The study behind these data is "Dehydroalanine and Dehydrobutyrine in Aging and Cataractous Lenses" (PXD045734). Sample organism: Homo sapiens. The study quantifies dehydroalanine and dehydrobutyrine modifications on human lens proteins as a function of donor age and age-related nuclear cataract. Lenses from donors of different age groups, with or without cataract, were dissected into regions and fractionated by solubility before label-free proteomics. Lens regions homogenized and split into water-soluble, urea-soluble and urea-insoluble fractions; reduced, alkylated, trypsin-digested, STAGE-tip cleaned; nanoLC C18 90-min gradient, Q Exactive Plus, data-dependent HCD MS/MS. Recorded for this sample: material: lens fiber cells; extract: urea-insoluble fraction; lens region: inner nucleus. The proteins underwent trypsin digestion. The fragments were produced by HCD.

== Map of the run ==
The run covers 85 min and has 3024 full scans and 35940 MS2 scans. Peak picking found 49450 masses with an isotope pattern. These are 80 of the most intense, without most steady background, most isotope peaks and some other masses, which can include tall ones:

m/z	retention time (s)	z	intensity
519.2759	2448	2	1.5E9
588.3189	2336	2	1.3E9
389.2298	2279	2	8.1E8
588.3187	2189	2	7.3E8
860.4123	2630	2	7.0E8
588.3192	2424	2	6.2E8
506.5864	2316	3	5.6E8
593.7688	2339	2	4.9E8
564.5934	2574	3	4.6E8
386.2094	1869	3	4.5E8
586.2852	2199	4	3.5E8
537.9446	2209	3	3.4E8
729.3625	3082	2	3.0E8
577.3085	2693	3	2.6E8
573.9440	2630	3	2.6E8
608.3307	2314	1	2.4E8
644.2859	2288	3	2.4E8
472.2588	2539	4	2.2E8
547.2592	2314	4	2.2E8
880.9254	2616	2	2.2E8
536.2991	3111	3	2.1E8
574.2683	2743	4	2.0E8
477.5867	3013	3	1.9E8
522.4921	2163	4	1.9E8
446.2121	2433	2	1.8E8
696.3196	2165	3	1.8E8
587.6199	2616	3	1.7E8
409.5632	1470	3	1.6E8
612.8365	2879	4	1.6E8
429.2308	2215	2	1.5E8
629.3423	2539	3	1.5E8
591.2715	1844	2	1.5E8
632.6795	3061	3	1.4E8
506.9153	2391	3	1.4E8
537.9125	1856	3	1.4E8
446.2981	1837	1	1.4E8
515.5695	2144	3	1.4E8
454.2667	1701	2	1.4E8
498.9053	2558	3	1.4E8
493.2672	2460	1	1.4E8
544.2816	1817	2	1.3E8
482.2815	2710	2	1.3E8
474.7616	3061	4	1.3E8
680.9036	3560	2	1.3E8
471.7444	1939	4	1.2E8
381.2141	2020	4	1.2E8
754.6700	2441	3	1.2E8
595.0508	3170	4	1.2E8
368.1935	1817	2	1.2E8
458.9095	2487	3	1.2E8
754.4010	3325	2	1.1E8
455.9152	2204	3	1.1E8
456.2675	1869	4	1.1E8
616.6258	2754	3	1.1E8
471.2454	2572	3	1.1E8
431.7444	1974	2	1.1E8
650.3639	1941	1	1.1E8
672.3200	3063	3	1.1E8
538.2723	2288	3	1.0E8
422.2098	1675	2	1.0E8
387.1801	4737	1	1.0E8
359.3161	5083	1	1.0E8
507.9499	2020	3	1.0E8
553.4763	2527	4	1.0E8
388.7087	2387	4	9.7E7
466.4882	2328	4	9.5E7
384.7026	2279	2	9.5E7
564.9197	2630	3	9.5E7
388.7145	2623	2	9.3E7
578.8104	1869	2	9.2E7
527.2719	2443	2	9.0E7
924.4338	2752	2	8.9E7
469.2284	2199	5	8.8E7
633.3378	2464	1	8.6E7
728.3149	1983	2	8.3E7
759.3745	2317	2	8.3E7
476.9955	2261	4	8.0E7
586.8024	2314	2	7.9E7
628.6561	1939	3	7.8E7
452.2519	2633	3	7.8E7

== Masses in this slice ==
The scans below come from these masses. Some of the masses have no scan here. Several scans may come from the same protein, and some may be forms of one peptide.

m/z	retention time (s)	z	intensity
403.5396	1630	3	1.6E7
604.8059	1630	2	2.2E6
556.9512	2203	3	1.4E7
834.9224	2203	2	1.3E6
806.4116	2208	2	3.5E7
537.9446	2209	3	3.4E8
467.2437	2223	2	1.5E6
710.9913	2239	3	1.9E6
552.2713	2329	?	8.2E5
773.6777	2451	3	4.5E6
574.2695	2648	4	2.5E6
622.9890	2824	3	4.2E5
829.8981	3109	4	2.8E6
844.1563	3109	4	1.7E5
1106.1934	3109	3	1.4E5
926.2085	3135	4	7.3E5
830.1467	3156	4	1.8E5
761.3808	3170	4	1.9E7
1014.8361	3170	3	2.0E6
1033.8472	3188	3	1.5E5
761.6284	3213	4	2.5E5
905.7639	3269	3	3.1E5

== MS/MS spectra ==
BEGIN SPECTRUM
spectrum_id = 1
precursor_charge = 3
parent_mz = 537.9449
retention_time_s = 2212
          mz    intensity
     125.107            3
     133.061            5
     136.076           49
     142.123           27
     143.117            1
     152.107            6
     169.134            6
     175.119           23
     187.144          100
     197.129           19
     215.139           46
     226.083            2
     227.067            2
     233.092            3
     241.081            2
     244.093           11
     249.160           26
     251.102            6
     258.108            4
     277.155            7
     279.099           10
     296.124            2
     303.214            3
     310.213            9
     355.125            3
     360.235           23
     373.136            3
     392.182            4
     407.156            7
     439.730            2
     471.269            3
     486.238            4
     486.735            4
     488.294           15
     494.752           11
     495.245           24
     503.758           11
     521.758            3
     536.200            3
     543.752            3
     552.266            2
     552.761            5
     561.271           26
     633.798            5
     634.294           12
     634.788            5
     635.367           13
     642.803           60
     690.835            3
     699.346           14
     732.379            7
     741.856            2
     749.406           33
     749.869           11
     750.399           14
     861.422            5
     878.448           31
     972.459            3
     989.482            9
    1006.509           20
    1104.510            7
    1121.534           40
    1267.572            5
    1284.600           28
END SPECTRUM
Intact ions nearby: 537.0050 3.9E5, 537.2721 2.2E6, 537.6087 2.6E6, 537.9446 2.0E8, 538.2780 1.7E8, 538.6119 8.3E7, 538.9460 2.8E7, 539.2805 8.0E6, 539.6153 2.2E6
Top candidate: ITIYDQENFQGKR
Match probability: 0.99
Close rivals: nothing close
Peak labels: 187.144 = a2, 642.803 = y10^2, 136.076 = imm. Y, 215.139 = b2, 1121.534 = y9, 749.406 = y6, 878.448 = y7, 1284.600 = y10, 249.160 = IY-CO internal, 561.271 = y9^2, 495.245 = y8-NH3^2, 360.235 = y3, 175.119 = y1, 1006.509 = y8, 197.129 = b2-H2O, 488.294 = y4, 699.346 = y11^2, 635.367 = y5, 634.294 = y10-NH3^2, 494.752 = y8-H2O^2, 503.758 = y8^2, 749.869 = y12^2, 244.093 = DQ internal, 279.099 = YD internal, 310.213 = b3-H2O, 989.482 = y8-NH3, 1104.510 = y9-NH3, 277.155 = IY internal, 407.156 = YDQ internal, 732.379 = y6-NH3, 251.102 = YD-CO internal, 861.422 = y7-NH3, 1267.572 = y10-NH3, 552.761 = y9-NH3^2, 633.798 = y10-H2O^2, 392.182 = IYD internal, 258.108 = QE internal, 471.269 = y4-NH3, 373.136 = DQE internal, 690.835 = y11-NH3^2, 536.200 = YDQE internal, 355.125 = DQE-H2O internal, 303.214 = y2, 552.266 = y9-H2O^2, 439.730 = y7^2

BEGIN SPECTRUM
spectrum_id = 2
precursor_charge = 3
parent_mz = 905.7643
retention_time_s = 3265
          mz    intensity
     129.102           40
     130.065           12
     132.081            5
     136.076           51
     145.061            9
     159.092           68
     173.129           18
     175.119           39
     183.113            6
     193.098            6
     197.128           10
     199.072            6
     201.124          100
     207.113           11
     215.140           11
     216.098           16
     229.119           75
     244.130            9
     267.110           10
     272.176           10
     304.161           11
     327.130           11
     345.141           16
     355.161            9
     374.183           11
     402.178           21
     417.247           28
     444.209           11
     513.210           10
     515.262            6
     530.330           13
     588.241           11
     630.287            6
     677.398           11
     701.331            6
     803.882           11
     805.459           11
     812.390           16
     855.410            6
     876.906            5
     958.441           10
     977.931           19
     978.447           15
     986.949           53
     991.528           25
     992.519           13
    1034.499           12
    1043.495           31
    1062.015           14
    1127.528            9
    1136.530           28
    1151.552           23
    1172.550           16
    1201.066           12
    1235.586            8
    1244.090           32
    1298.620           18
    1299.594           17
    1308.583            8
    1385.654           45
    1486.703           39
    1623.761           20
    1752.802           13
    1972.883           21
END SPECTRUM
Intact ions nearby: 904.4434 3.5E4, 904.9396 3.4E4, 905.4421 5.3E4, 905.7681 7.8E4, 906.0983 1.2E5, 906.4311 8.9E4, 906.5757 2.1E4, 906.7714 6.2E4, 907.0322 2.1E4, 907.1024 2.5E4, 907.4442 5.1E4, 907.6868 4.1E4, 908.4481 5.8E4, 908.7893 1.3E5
Top candidate: VESGAWIGYEHTSFC[Carbamidomethyl]GQ[Deamidated]QFILER
Match probability: 0.95
Close rivals: nothing close
Peak labels: 201.124 = a2, 229.119 = b2, 159.092 = imm. W, 986.949 = y16^2, 136.076 = imm. Y, 1385.654 = y11, 175.119 = y1, 1486.703 = y12, 1043.495 = y17^2, 417.247 = y3, 1136.530 = y18^2, 991.528 = y8, 1151.552 = y9, 402.178 = SGAW internal, 1972.883 = y16, 1623.761 = y13, 1298.620 = y10, 1299.594 = y22-H2O^2, 216.098 = SGA internal, 812.390 = y13^2, 345.141 = ESGA internal, 1752.802 = y14, 530.330 = y4, 805.459 = y6, 677.398 = y5, 304.161 = y2, 444.209 = b5, 958.441 = y15^2, 267.110 = EH internal, 1127.528 = y18-H2O^2, 355.161 = b4-H2O, 145.061 = SG internal, 630.287 = b6, 876.906 = y14^2

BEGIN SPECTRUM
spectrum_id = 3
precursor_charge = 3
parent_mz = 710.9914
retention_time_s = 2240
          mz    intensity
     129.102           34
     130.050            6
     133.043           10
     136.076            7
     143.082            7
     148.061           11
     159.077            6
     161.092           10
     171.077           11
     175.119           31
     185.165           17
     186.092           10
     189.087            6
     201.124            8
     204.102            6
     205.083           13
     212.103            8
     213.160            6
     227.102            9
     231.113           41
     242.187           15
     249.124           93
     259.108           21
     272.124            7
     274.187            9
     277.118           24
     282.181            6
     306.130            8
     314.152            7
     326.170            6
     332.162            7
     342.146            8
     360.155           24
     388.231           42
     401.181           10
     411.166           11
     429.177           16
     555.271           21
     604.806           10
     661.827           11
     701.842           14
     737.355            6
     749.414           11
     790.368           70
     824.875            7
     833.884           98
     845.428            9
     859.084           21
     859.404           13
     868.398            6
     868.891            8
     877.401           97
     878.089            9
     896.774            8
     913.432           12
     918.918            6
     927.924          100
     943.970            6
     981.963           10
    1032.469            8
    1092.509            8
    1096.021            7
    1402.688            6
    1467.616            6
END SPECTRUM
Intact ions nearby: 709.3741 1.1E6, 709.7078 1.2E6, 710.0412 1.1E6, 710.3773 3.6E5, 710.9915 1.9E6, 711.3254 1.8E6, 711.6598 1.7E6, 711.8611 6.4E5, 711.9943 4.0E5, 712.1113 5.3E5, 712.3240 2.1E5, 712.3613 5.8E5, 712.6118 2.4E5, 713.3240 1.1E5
Top candidate: EFTSSC[Carbamidomethyl]PNVSERSFDNVR
Match probability: 0.99
Close rivals: nothing close
Peak labels: 927.924 = y16^2, 833.884 = y14^2, 877.401 = y15^2, 249.124 = a2, 790.368 = y13^2, 388.231 = y3, 175.119 = y1, 360.155 = b3-H2O, 277.118 = b2, 259.108 = b2-H2O, 555.271 = y9^2, 701.842 = y12-NH3^2, 171.077 = TS-H2O internal, 661.827 = y11^2, 133.043 = imm. C(cam), 161.092 = TS-CO internal, 604.806 = y10^2, 274.187 = y2, 212.103 = PN internal, 1092.509 = y9-NH3, 868.891 = y15-NH3^2, 824.875 = y14-H2O^2, 918.918 = y16-H2O^2, 737.355 = y6, 189.087 = TS internal, 868.398 = y15-H2O^2

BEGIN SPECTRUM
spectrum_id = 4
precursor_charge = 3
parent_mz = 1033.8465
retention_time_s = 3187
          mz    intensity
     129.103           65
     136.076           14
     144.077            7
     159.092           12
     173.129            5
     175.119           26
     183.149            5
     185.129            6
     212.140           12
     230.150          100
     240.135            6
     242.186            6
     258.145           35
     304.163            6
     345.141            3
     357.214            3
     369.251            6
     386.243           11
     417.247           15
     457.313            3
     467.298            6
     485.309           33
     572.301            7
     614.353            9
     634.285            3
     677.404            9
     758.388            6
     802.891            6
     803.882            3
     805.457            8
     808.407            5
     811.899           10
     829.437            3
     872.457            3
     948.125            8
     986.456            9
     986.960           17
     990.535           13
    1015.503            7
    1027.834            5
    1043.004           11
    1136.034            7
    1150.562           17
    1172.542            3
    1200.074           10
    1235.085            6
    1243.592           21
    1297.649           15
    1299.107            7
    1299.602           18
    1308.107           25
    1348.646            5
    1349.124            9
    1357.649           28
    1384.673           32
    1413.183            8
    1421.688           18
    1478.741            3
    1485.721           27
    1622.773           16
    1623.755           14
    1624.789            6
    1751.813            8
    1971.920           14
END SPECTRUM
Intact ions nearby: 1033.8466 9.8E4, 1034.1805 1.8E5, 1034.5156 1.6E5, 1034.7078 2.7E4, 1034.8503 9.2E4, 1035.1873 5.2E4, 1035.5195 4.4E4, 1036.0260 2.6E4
Compared with scan 2, the neutral mass is about 384.25 Da heavier. Recurring here: scan 2's y1, y2, y3, y5 and y6.
Top candidate: [Carbamidomethyl]-SLKVESGAWIGYEHTSFC[Carbamidomethyl]GQQFILER
Match probability: 0.70
Close rivals: nothing close
Peak labels: 230.150 = a2, 258.145 = b2, 485.309 = b4, 1384.673 = y11, 1357.649 = y23^2, 1485.721 = y12, 175.119 = y1, 1308.107 = y22^2, 1243.592 = y21^2, 1421.688 = y24^2, 1299.602 = y22-NH3^2, 1150.562 = y9, 986.960 = y16^2 13C, 1622.773 = y13, 417.247 = y3, 1297.649 = y10, 1971.920 = y16, 136.076 = imm. Y, 990.535 = y8, 159.092 = imm. W, 1043.004 = y17^2, 386.243 = b3, 1200.074 = y20^2, 811.899 = y13^2, 614.353 = b5, 986.456 = y16^2, 677.404 = y5, 1349.124 = y23-NH3^2, 1751.813 = y14, 948.125 = y24^3, 805.457 = y6, 1413.183 = y24-NH3^2, 1299.107 = y22-H2O^2, 1136.034 = y18^2, 1015.503 = b9, 304.163 = y2, 240.135 = b2-H2O, 242.186 = LK internal, 467.298 = b4-H2O, 1235.085 = y21-NH3^2, 802.891 = y13-H2O^2, 1027.834 = p-H2O^3, 1348.646 = y23-H2O^2, 829.437 = b8, 357.214 = KVE internal, 457.313 = a4, 345.141 = ESGA internal

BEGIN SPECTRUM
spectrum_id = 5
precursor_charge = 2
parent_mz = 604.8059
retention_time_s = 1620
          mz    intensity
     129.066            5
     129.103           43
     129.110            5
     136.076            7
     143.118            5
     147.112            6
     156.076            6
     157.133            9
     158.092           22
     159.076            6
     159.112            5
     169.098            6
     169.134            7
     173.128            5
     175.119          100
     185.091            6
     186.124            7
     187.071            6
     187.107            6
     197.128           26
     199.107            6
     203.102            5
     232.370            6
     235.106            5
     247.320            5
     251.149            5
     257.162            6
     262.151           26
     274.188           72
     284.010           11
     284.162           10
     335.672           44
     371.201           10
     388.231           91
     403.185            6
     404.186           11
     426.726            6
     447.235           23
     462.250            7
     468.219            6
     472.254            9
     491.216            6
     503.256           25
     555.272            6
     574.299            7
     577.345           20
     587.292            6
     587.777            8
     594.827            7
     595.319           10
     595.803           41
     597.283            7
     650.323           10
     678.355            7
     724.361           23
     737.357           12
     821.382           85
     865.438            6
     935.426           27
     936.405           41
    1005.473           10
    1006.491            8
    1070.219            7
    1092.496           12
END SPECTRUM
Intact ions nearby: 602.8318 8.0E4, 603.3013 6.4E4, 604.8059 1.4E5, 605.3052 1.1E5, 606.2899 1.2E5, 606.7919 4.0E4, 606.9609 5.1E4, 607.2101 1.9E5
Against scan 3, the neutral mass is about 922.36 Da lighter. Recurring here: that scan's y1, y2, y3, y6 and y9^2.
Top candidate: VSERSFDNVR
Match probability: 0.99
Close rivals: nothing close
Peak labels: 175.119 = y1, 388.231 = y3, 821.382 = b7, 274.188 = y2, 595.803 = p-H2O^2, 935.426 = b8, 503.256 = y4, 447.235 = y7^2, 158.092 = y1-NH3, 737.357 = y6, 1092.496 = y9-NH3, 371.201 = y3-NH3, 650.323 = y5, 1005.473 = y8-NH3, 472.254 = b4, 257.162 = y2-NH3, 555.272 = y9^2, 187.107 = b2, 169.098 = b2-H2O, 468.219 = b8^2, 159.112 = a2

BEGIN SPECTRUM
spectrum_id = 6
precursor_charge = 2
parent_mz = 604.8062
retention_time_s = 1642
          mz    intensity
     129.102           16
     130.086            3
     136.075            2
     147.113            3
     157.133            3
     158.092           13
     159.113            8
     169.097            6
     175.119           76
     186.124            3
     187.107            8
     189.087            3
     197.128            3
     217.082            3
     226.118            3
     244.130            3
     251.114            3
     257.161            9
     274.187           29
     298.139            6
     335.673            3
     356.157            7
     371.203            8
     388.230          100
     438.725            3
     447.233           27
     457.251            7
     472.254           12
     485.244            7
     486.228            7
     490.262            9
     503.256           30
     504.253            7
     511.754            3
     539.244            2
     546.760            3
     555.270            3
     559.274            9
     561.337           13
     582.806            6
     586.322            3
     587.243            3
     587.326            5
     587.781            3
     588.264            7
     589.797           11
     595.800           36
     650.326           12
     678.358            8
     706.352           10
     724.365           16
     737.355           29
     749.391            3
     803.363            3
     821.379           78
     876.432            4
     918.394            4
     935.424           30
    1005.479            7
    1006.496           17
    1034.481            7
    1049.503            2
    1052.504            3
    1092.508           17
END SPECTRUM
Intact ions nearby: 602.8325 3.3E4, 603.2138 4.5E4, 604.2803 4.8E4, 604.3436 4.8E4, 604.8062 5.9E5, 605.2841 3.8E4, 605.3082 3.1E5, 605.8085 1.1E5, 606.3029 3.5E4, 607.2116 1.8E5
The same precursor as scan 5 and at about the same time. Shared peaks include that scan's y1, y2, y3, y4, y5, y6, y7^2 and y9^2.
Top candidate: VSERSFDNVR
Match probability: 0.99
Close rivals: nothing close
Peak labels: 388.230 = y3, 821.379 = b7, 175.119 = y1, 595.800 = p-H2O^2, 935.424 = b8, 503.256 = y4, 274.187 = y2, 737.355 = y6, 447.233 = y7^2, 1092.508 = y9-NH3, 1006.496 = a9, 158.092 = y1-NH3, 650.326 = y5, 472.254 = b4, 706.352 = b6, 257.161 = y2-NH3, 159.113 = a2, 678.358 = a6, 187.107 = b2, 371.203 = y3-NH3, 1005.479 = y8-NH3, 485.244 = y4-H2O, 1034.481 = b9, 486.228 = y4-NH3, 169.097 = b2-H2O, 298.139 = b3-H2O, 876.432 = y7-NH3, 918.394 = b8-NH3, 803.363 = b7-H2O, 546.760 = y9-NH3^2, 511.754 = y8^2, 217.082 = SE internal, 555.270 = y9^2, 189.087 = SE-CO internal

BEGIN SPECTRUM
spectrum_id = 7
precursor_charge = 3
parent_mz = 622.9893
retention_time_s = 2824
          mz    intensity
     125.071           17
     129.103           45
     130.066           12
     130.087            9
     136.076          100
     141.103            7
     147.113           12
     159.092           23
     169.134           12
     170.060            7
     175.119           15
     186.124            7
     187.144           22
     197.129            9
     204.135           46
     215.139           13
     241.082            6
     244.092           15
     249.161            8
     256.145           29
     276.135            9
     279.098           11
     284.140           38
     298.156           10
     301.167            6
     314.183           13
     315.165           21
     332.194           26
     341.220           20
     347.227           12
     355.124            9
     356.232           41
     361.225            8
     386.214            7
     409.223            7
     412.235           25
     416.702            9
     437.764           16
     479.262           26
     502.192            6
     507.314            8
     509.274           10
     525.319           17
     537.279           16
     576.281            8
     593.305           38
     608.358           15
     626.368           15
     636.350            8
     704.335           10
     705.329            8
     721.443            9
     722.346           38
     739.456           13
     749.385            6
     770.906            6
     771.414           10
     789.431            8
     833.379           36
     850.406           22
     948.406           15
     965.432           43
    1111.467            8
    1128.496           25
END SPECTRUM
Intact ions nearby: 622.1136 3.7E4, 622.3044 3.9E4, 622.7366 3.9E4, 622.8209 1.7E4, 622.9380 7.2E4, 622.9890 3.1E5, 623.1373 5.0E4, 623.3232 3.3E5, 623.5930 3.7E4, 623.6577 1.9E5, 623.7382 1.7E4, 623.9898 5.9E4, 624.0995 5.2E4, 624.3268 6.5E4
Top candidate: PWKITIYDQENFQGK
Match probability: 0.99
Close rivals: nothing close
Peak labels: 136.076 = imm. Y, 204.135 = y2, 129.103 = y1-H2O, 965.432 = y8, 284.140 = b2, 593.305 = y5, 722.346 = y6, 833.379 = y7-NH3, 256.145 = a2, 479.262 = y4, 332.194 = y3, 412.235 = b3, 1128.496 = y9, 159.092 = imm. W, 187.144 = IT-CO internal, 850.406 = y7, 315.165 = y3-NH3, 525.319 = b4, 608.358 = b5-H2O, 948.406 = y8-NH3, 626.368 = b5, 244.092 = DQ internal, 314.183 = y3-H2O, 739.456 = b6, 215.139 = IT internal, 147.113 = y1, 279.098 = YD internal, 509.274 = b8^2, 704.335 = y6-H2O, 721.443 = b6-H2O, 130.087 = y1-NH3, 197.129 = IT-H2O internal, 416.702 = y7-H2O^2, 276.135 = FQ internal, 361.225 = b6-H2O^2, 576.281 = y5-NH3, 1111.467 = y9-NH3, 507.314 = b4-H2O, 186.124 = y2-H2O

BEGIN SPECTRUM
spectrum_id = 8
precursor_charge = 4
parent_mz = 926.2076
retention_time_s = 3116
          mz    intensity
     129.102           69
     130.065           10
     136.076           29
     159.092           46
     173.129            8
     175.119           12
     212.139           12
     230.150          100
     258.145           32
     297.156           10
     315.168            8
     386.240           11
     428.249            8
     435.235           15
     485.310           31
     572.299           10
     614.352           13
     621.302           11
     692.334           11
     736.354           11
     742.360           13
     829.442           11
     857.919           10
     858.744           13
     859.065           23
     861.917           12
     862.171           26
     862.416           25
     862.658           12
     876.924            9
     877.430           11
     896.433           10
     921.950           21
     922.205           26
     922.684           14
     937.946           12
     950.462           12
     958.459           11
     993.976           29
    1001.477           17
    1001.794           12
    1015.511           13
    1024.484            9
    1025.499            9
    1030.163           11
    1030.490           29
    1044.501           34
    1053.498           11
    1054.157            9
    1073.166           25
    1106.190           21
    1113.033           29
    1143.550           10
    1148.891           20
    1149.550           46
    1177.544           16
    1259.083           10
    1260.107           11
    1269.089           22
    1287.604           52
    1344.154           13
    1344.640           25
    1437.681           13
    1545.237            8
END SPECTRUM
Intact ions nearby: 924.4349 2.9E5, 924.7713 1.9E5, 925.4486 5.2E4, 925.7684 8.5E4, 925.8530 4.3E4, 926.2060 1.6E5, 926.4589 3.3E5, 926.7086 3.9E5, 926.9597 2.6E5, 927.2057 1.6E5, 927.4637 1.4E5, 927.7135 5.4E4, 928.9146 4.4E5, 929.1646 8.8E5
Top candidate: [Carbamidomethyl]-SLKVESGAWIGYEHTSFC[Carbamidomethyl]GQQFILERGEYPR
Match probability: 0.60
Close rivals: SLK[Carbamidomethyl]VESGAWIGYEHTSFC[Carbamidomethyl]GQQFILERGEYPR 0.05
Same sequence; the site is what is uncertain.
Peak labels (first sequence): 230.150 = a2, 1287.604 = y21^2, 159.092 = imm. W, 1044.501 = y17^2, 258.145 = b2, 485.310 = b4, 136.076 = imm. Y, 993.976 = y16^2, 1030.490 = y26^3 13C, 1113.033 = y18^2, 922.205 = p-NH3^4 13C, 862.171 = y29^4 13C, 862.416 = y29^4 13C2, 1073.166 = y27^3, 921.950 = p-NH3^4, 1106.190 = y28^3, 1148.891 = y29^3, 1177.544 = y19^2, 435.235 = y3, 1344.154 = y22^2, 614.352 = b5, 742.360 = y18^3, 858.744 = y21^3, 1015.511 = b9, 175.119 = y1, 950.462 = y15^2, 861.917 = y29^4, 386.240 = b3, 958.459 = y23^3, 621.302 = y5, 829.442 = b8, 1030.163 = y26^3, 877.430 = y14^2 13C, 896.433 = y22^3, 1259.083 = y20^2, 876.924 = y14^2

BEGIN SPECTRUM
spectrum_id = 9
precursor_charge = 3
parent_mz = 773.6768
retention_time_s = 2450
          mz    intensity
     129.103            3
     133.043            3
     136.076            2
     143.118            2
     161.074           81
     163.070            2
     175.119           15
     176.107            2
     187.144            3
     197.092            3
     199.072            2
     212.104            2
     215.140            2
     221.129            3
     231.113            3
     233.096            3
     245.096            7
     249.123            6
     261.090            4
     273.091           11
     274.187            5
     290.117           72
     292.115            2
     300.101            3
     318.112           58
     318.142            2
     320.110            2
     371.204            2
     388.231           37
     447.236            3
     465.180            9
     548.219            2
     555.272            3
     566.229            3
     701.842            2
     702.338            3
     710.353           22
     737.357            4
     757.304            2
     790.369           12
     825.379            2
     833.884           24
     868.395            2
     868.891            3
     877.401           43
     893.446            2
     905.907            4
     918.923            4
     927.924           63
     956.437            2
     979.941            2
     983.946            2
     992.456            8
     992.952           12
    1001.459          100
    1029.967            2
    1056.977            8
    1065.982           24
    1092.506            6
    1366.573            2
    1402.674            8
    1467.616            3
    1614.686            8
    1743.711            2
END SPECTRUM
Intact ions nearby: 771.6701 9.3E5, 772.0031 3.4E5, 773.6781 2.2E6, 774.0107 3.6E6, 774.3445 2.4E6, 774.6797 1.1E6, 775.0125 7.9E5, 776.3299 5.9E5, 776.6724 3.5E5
Compared with scan 3, the neutral mass is about 188.06 Da heavier. Shared peaks include that scan's y2, y3, y6, y9^2, y13^2, y14^2, y15^2 and y16^2. Shifted by that mass: scan 3's b2 to 465.180 (b3 here).
Top candidate: [Carbamidomethyl]-MEFTSSC[Carbamidomethyl]PNVSERSFDNVR
Match probability: 0.85
Close rivals: nothing close
Peak labels: 1001.459 = y17^2, 161.074 = a1, 290.117 = a2, 927.924 = y16^2, 318.112 = b2, 877.401 = y15^2, 388.231 = y3, 1065.982 = y18^2, 833.884 = y14^2, 710.353 = y12^2, 175.119 = y1, 992.952 = y17-NH3^2, 790.369 = y13^2, 465.180 = b3, 992.456 = y17-H2O^2, 1056.977 = y18-H2O^2, 1402.674 = y12-NH3, 249.123 = FT internal, 1092.506 = y9-NH3, 274.187 = y2, 918.923 = y16-H2O^2, 737.357 = y6, 133.043 = imm. C(cam), 221.129 = FT-CO internal, 300.101 = b2-H2O, 555.272 = y9^2, 447.236 = y7^2, 566.229 = b4, 231.113 = FT-H2O internal, 702.338 = y12-NH3^2 13C, 868.891 = y15-NH3^2, 701.842 = y12-NH3^2, 825.379 = y14-NH3^2, 868.395 = y15-H2O^2, 212.104 = PN internal, 548.219 = b4-H2O, 371.204 = y3-NH3

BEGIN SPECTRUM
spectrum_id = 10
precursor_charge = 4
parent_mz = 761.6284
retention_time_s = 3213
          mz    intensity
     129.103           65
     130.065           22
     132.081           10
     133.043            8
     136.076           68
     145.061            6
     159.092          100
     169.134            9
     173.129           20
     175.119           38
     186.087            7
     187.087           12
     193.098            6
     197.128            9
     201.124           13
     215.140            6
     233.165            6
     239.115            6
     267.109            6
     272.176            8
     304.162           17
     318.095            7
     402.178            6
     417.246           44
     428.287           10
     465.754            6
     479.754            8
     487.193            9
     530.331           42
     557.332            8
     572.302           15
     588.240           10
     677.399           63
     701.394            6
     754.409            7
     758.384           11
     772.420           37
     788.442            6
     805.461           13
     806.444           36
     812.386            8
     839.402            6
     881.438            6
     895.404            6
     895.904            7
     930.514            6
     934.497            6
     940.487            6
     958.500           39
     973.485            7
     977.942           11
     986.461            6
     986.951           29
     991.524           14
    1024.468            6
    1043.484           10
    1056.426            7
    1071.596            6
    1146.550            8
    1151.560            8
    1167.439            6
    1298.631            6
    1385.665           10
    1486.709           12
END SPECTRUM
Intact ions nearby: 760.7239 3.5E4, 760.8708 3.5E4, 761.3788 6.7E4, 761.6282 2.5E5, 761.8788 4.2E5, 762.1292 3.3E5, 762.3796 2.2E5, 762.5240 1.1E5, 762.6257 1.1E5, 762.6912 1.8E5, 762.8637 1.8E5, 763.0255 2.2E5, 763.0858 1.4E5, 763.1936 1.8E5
Against scan 2, this peptide measures about 328.21 Da heavier. The peaks in common include that scan's y8, y9, y10, y11, y12, y13^2, y16^2 and y17^2. Moved by the same mass: that scan's b2 to 557.332 (b5 here), b5 to 772.420 (b8 here), b6 to 958.500 (b9 here).
Top candidate: SLKVESGAWIGYEHTSFC[Carbamidomethyl]GQ[Deamidated]QFILER
Match probability: 0.65
Close rivals: SLKVESGAWIGYEHTSFC[Carbamidomethyl]GQQ[Deamidated]FILER 0.35
Same sequence; the site is what is uncertain.
Peak labels (first sequence): 159.092 = imm. W, 136.076 = imm. Y, 677.399 = y5, 417.246 = y3, 530.331 = y4, 958.500 = b9, 175.119 = y1, 772.420 = b8, 986.951 = y16^2, 173.129 = a2, 304.162 = y2, 991.524 = y8, 805.461 = y6, 201.124 = b2, 1486.709 = y12, 977.942 = y16-H2O^2, 1385.665 = y11, 1043.484 = y17^2, 428.287 = b4, 487.193 = GYEH internal, 133.043 = imm. C(cam), 812.386 = y13^2, 479.754 = b9^2, 1151.560 = y9, 557.332 = b5, 754.409 = b8-H2O, 940.487 = b9-H2O, 701.394 = b7, 145.061 = SG internal, 788.442 = y6-NH3, 934.497 = y7, 1071.596 = b10, 267.109 = EH internal, 239.115 = HT internal, 1298.631 = y10, 402.178 = SGAW internal

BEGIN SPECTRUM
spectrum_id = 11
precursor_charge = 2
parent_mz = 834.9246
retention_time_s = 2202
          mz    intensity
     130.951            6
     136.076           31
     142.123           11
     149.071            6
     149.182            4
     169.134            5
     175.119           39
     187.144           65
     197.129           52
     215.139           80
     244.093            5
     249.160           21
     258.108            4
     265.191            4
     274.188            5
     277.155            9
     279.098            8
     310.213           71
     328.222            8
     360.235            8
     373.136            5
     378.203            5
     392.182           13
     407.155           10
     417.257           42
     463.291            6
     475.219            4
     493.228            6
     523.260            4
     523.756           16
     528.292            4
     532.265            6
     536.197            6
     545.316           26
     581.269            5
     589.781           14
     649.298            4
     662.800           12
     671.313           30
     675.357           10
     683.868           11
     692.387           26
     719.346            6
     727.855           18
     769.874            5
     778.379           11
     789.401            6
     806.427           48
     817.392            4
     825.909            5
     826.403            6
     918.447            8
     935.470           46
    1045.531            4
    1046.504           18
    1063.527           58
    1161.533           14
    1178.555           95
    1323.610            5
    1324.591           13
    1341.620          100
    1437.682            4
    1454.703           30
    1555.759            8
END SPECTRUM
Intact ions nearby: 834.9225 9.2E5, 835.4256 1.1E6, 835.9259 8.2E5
Relative to scan 1, this peptide measures about 57.02 Da heavier. Shared peaks include scan 1's b2 and y1. Moved by the same mass: scan 1's y2 to 360.235, y3 to 417.257, y4 to 545.316, y5 to 692.387, y6 to 806.427.
Top candidate: ITIYDQENFQGK[Carbamidomethyl]R
Match probability: 0.90
Close rivals: nothing close
Peak labels: 1341.620 = y10, 1178.555 = y9, 215.139 = b2, 310.213 = b3-H2O, 187.144 = a2, 1063.527 = y8, 197.129 = b2-H2O, 806.427 = y6, 935.470 = y7, 417.257 = y3, 175.119 = y1, 136.076 = imm. Y, 671.313 = y10^2, 1454.703 = y11, 545.316 = y4, 692.387 = y5, 249.160 = IY-CO internal, 727.855 = y11^2, 1046.504 = y8-NH3, 523.756 = y8-NH3^2, 1161.533 = y9-NH3, 589.781 = y9^2, 392.182 = IYD internal, 1324.591 = y10-NH3, 662.800 = y10-NH3^2, 778.379 = y12^2, 675.357 = y5-NH3, 407.155 = YDQ internal, 277.155 = IY internal, 328.222 = b3, 279.098 = YD internal, 918.447 = y7-NH3, 1555.759 = y12, 360.235 = y2, 789.401 = y6-NH3, 719.346 = y11-NH3^2, 532.265 = y8^2, 826.403 = p-NH3^2, 536.197 = YDQE internal, 493.228 = TIYD internal, 378.203 = TIY internal, 581.269 = y9-NH3^2, 1323.610 = y10-H2O, 244.093 = DQ internal, 373.136 = DQE internal, 825.909 = p-H2O^2, 523.260 = y8-H2O^2, 528.292 = y4-NH3, 258.108 = QE internal, 1437.682 = y11-NH3

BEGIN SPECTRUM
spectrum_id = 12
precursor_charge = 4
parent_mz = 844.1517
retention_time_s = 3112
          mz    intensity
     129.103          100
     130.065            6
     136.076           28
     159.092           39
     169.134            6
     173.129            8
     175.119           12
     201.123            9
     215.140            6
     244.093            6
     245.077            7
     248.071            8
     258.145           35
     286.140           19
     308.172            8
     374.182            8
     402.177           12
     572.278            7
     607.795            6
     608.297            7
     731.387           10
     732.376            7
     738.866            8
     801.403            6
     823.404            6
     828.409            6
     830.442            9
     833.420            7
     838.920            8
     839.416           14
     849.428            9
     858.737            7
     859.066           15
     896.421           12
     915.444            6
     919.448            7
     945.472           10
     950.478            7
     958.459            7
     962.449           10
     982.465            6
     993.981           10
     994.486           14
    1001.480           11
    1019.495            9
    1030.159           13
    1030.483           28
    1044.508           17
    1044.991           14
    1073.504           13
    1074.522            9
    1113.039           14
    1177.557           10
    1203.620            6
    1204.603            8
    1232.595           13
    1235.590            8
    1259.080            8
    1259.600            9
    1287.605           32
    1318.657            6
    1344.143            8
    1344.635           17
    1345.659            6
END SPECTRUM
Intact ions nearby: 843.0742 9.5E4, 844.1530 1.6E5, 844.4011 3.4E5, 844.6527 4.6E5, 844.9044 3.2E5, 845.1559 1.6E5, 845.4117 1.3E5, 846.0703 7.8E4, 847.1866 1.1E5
Top candidate: [Carbamidomethyl]-VESGAWIGYEHTSFC[Carbamidomethyl]GQQFILERGEYPR
Match probability: 0.20
Close rivals: VE[Carbamidomethyl]SGAWIGYEHTSFC[Carbamidomethyl]GQQFILERGEYPR 0.15
Same sequence; the site is what is uncertain.
Peak labels (first sequence): 129.103 = a1, 159.092 = imm. W, 258.145 = a2, 1287.605 = y21^2, 136.076 = imm. Y, 286.140 = b2, 1044.508 = y17^2, 1344.635 = y22^2 13C, 859.066 = y21^3 13C, 1113.039 = y18^2, 994.486 = y16^2 13C, 839.416 = b8-H2O, 1030.159 = y26^3, 896.421 = y22^3, 402.177 = SGAW internal, 175.119 = y1, 1177.557 = y19^2, 993.981 = y16^2, 1344.143 = y22^2, 1259.080 = y20^2, 950.478 = y15^2, 958.459 = y23^3, 858.737 = y21^3

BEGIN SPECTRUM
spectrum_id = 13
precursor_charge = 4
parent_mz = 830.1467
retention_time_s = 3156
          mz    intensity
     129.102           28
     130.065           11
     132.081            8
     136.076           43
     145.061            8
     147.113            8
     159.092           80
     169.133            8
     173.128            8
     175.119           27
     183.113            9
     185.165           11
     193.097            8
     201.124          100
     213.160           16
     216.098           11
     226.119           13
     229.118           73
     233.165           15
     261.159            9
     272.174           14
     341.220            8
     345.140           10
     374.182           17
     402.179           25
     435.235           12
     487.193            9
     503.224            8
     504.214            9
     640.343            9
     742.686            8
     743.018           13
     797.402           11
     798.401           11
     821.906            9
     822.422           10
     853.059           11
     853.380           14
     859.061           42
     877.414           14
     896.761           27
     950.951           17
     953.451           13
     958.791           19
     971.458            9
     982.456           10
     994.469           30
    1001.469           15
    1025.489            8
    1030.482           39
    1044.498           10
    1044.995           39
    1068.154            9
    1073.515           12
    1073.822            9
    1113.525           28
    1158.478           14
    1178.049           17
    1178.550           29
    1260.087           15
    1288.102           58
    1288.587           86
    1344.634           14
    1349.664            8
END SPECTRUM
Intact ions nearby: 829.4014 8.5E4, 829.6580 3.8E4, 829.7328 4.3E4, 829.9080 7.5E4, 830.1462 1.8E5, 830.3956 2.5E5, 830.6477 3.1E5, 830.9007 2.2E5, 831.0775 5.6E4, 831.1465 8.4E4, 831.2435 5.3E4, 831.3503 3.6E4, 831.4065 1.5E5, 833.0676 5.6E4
Against scan 2, the neutral mass is about 602.29 Da heavier. Shared peaks include that scan's b2 and y1. Moved by the same mass, divided by the ion's charge: scan 2's y13^2 to 1113.525 (y18^2 here), y14^2 to 1178.049 (y19^2 here), y16^2 to 1288.102 (y21^2 here), y17^2 to 1344.634 (y22^2 here).
Top candidate: VESGAWIGYEHTSFC[Carbamidomethyl]GQQ[Deamidated]FILERGEYPR
Match probability: 0.55
Close rivals: VESGAWIGYEHTSFC[Carbamidomethyl]GQ[Deamidated]QFILERGEYPR 0.45
Same sequence; the site is what is uncertain.
Peak labels (first sequence): 201.124 = a2, 159.092 = imm. W, 229.118 = b2, 1288.102 = y21^2, 136.076 = imm. Y, 859.061 = y21^3, 1044.995 = y17^2, 1030.482 = y26^3, 994.469 = y16^2, 1178.550 = y19^2 13C, 1113.525 = y18^2, 896.761 = y22^3, 175.119 = y1, 402.179 = SGAW internal, 958.791 = y23^3, 1178.049 = y19^2, 950.951 = y15^2, 1001.469 = y25^3, 233.165 = FI-CO internal, 877.414 = y14^2, 1344.634 = y22^2, 272.174 = y2, 743.018 = y18^3 13C, 435.235 = y3, 216.098 = SGA internal, 797.402 = y13^2, 982.456 = y24^3, 345.140 = ESGA internal, 640.343 = y10^2, 261.159 = FI internal, 487.193 = GYEH internal, 742.686 = y18^3, 145.061 = SG internal

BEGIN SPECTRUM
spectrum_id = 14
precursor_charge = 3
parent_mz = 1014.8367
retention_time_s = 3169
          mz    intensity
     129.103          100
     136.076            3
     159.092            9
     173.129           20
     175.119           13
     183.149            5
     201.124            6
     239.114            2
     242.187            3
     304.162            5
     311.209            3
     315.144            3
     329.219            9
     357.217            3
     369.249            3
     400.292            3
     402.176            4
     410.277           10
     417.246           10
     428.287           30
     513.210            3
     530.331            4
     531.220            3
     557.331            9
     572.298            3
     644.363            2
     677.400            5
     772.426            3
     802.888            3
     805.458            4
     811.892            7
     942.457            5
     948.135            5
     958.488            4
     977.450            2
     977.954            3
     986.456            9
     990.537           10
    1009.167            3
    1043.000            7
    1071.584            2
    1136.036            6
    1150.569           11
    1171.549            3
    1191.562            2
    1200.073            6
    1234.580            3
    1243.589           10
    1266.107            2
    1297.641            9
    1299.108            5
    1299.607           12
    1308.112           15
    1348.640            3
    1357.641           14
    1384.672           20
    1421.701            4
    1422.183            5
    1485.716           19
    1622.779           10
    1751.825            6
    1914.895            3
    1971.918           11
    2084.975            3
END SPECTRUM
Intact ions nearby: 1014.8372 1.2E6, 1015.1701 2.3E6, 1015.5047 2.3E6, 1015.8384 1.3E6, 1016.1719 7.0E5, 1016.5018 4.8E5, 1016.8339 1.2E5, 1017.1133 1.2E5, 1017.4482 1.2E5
Against scan 2, this peptide measures about 327.22 Da heavier. Recurring here: scan 2's y1, y2, y3, y4, y5 and y6.
Top candidate: SLKVESGAWIGYEHTSFC[Carbamidomethyl]GQQFILER
Match probability: 0.99
Close rivals: nothing close
Peak labels: 428.287 = b4, 1384.672 = y11, 173.129 = a2, 1485.716 = y12, 1308.112 = y22^2, 1357.641 = y23^2, 175.119 = y1, 1299.607 = y22-H2O^2 13C, 1971.918 = y16, 1150.569 = y9, 417.246 = y3, 410.277 = b4-H2O, 1243.589 = y21^2, 1622.779 = y13, 990.537 = y8, 329.219 = b3, 986.456 = y16^2, 159.092 = imm. W, 557.331 = b5, 1297.641 = y10, 1043.000 = y17^2, 811.892 = y13^2, 201.124 = b2, 1751.825 = y14, 1136.036 = y18^2, 1200.073 = y20^2, 1299.108 = y22-H2O^2, 304.162 = y2, 677.400 = y5, 530.331 = y4, 805.458 = y6, 402.176 = SGAW internal, 136.076 = imm. Y, 531.220 = YEHT internal, 977.954 = y16-H2O^2 13C, 1234.580 = y21-H2O^2, 242.187 = LK internal, 1348.640 = y23-H2O^2, 2084.975 = y17, 772.426 = b8, 802.888 = y13-H2O^2, 400.292 = a4, 357.217 = KVE internal, 1914.895 = y15, 1171.549 = y19^2, 315.144 = GAW internal, 311.209 = b3-H2O, 239.114 = HT internal, 644.363 = b6, 1191.562 = y20-NH3^2, 977.450 = y16-H2O^2, 1071.584 = b10

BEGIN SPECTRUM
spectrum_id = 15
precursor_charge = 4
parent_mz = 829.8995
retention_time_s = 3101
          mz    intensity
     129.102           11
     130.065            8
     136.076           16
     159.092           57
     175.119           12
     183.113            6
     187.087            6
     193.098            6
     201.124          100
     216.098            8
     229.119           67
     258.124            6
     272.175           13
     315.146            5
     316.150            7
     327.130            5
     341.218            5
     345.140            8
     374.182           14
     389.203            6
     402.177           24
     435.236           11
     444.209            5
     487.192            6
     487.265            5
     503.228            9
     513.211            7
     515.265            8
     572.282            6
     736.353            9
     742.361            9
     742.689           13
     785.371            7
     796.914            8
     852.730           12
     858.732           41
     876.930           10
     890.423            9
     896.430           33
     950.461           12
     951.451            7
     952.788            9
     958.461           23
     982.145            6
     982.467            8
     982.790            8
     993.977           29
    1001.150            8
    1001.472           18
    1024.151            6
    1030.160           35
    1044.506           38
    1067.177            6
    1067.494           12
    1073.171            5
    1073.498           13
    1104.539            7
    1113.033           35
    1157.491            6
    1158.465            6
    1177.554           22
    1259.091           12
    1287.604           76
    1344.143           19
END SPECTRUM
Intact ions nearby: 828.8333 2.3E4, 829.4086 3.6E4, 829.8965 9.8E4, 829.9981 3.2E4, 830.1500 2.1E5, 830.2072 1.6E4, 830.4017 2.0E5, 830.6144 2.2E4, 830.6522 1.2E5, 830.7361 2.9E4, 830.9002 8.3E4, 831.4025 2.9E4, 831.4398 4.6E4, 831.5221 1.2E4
Against scan 2, the neutral mass is about 601.30 Da heavier. Shared peaks include that scan's b2, b5 and y1. Shifted by that mass, divided by the ion's charge: that scan's y13^2 to 1113.033 (y18^2 here), y14^2 to 1177.554 (y19^2 here), y15^2 to 1259.091 (y20^2 here), y16^2 to 1287.604 (y21^2 here), y17^2 to 1344.143 (y22^2 here).
Top candidate: VESGAWIGYEHTSFC[Carbamidomethyl]GQQFILERGEYPR
Match probability: 0.99
Close rivals: nothing close
Peak labels: 201.124 = a2, 1287.604 = y21^2, 229.119 = b2, 159.092 = imm. W, 858.732 = y21^3, 1044.506 = y17^2, 1030.160 = y26^3, 1113.033 = y18^2, 896.430 = y22^3, 993.977 = y16^2, 402.177 = SGAW internal, 958.461 = y23^3, 1177.554 = y19^2, 1344.143 = y22^2, 136.076 = imm. Y, 272.175 = y2, 1073.498 = y27^3 13C, 742.689 = y18^3 13C, 175.119 = y1, 950.461 = y15^2, 1259.091 = y20^2, 435.236 = y3, 876.930 = y14^2, 742.361 = y18^3, 216.098 = SGA internal, 796.914 = y13^2, 1001.150 = y25^3, 345.140 = ESGA internal, 785.371 = y19^3, 316.150 = b3, 1104.539 = y18-NH3^2, 982.145 = y24^3, 389.203 = y6^2, 487.192 = GYEH internal, 258.124 = AW internal, 315.146 = GAW internal, 444.209 = b5, 1073.171 = y27^3

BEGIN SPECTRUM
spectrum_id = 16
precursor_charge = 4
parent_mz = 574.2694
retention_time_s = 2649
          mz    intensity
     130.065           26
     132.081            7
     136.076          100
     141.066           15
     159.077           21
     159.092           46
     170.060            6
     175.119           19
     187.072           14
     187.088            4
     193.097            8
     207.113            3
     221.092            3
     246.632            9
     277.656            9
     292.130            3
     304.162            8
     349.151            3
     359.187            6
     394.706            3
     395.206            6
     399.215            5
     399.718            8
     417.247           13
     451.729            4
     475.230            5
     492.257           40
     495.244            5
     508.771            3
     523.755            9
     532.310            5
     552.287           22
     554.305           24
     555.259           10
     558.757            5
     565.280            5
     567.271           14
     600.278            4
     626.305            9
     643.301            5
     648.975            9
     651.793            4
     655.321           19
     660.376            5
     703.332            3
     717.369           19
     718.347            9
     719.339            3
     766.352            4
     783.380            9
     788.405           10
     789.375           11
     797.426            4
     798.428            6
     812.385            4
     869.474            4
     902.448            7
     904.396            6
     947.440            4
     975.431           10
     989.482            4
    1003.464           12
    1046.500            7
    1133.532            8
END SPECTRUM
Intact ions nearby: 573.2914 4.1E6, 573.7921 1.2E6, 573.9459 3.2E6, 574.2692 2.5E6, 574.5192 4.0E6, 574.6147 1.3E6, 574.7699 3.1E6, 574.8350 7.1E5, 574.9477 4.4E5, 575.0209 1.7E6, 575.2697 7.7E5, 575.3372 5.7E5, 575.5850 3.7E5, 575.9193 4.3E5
Top candidate: GEYPRWDAWSGSNAYHIER
Match probability: 0.99
Close rivals: nothing close
Peak labels: 136.076 = imm. Y, 159.092 = imm. W, 554.305 = y4, 159.077 = a2, 717.369 = y5, 175.119 = y1, 567.271 = y10^2, 187.072 = b2, 417.247 = y3, 789.375 = b6, 975.431 = b8, 788.405 = y6, 648.975 = y16^3, 523.755 = y9^2, 626.305 = PRWDA internal, 277.656 = y4^2, 1133.532 = y10, 304.162 = y2, 1046.500 = y9, 902.448 = y7, 904.396 = b7, 359.187 = y5^2, 495.244 = y8^2, 558.757 = y10-NH3^2, 812.385 = PRWDAW internal, 451.729 = y7^2, 989.482 = y8, 947.440 = a8, 651.793 = y11-NH3^2, 703.332 = y17^3, 394.706 = y6^2, 349.151 = NAY internal
Likely also present: VSSGTWVGYQYPGYR (3+, m/z 573.94): 395.206 = y3, 492.257 = y4, 655.321 = y5, 783.380 = y6, 1003.464 = y8

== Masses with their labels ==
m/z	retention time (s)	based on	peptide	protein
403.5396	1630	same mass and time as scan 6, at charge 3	VSERSFDNVR	CRYBA1
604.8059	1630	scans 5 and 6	VSERSFDNVR	CRYBA1
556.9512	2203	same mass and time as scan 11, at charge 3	ITIYDQENFQGK[Carbamidomethyl]R	CRYBA1
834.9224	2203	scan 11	ITIYDQENFQGK[Carbamidomethyl]R	CRYBA1
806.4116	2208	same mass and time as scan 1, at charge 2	ITIYDQENFQGKR	CRYBA1
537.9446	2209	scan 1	ITIYDQENFQGKR	CRYBA1
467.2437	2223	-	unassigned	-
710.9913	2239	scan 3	EFTSSC[Carbamidomethyl]PNVSERSFDNVR	CRYBA1
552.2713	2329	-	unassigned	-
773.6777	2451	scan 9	[Carbamidomethyl]-MEFTSSC[Carbamidomethyl]PNVSERSFDNVR	CRYBA1
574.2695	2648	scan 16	GEYPRWDAWSGSNAYHIER	CRYBA1
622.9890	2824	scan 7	PWKITIYDQENFQGK	CRYBA1
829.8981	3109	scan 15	VESGAWIGYEHTSFC[Carbamidomethyl]GQQFILERGEYPR	CRYBA1
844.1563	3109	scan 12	[Carbamidomethyl]-VESGAWIGYEHTSFC[Carbamidomethyl]GQQFILERGEYPR (only a guess)	CRYBA1, if the peptide is right
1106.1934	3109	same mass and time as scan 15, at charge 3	VESGAWIGYEHTSFC[Carbamidomethyl]GQQFILERGEYPR	CRYBA1
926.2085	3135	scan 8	[Carbamidomethyl]-SLKVESGAWIGYEHTSFC[Carbamidomethyl]GQQFILERGEYPR (uncertain)	CRYBA1, if the peptide is right
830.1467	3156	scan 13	VESGAWIGYEHTSFC[Carbamidomethyl]GQQ[Deamidated]FILERGEYPR (site uncertain)	CRYBA1
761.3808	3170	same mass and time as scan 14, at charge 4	SLKVESGAWIGYEHTSFC[Carbamidomethyl]GQQFILER	CRYBA1
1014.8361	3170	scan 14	SLKVESGAWIGYEHTSFC[Carbamidomethyl]GQQFILER	CRYBA1
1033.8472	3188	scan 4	[Carbamidomethyl]-SLKVESGAWIGYEHTSFC[Carbamidomethyl]GQQFILER (uncertain)	CRYBA1, if the peptide is right
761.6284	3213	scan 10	SLKVESGAWIGYEHTSFC[Carbamidomethyl]GQ[Deamidated]QFILER (site uncertain)	CRYBA1
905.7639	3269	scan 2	VESGAWIGYEHTSFC[Carbamidomethyl]GQ[Deamidated]QFILER	CRYBA1

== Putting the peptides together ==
- Scans 1, 2, 3, 5, 6, 7, 9, 10, 11, 13, 14, 15 and 16: 9 peptides of Beta-crystallin A3 (CRYBA1, P05813). These scans cover residues 30-109 of its 215 residues. Scans 4, 8 and 12 may belong here too.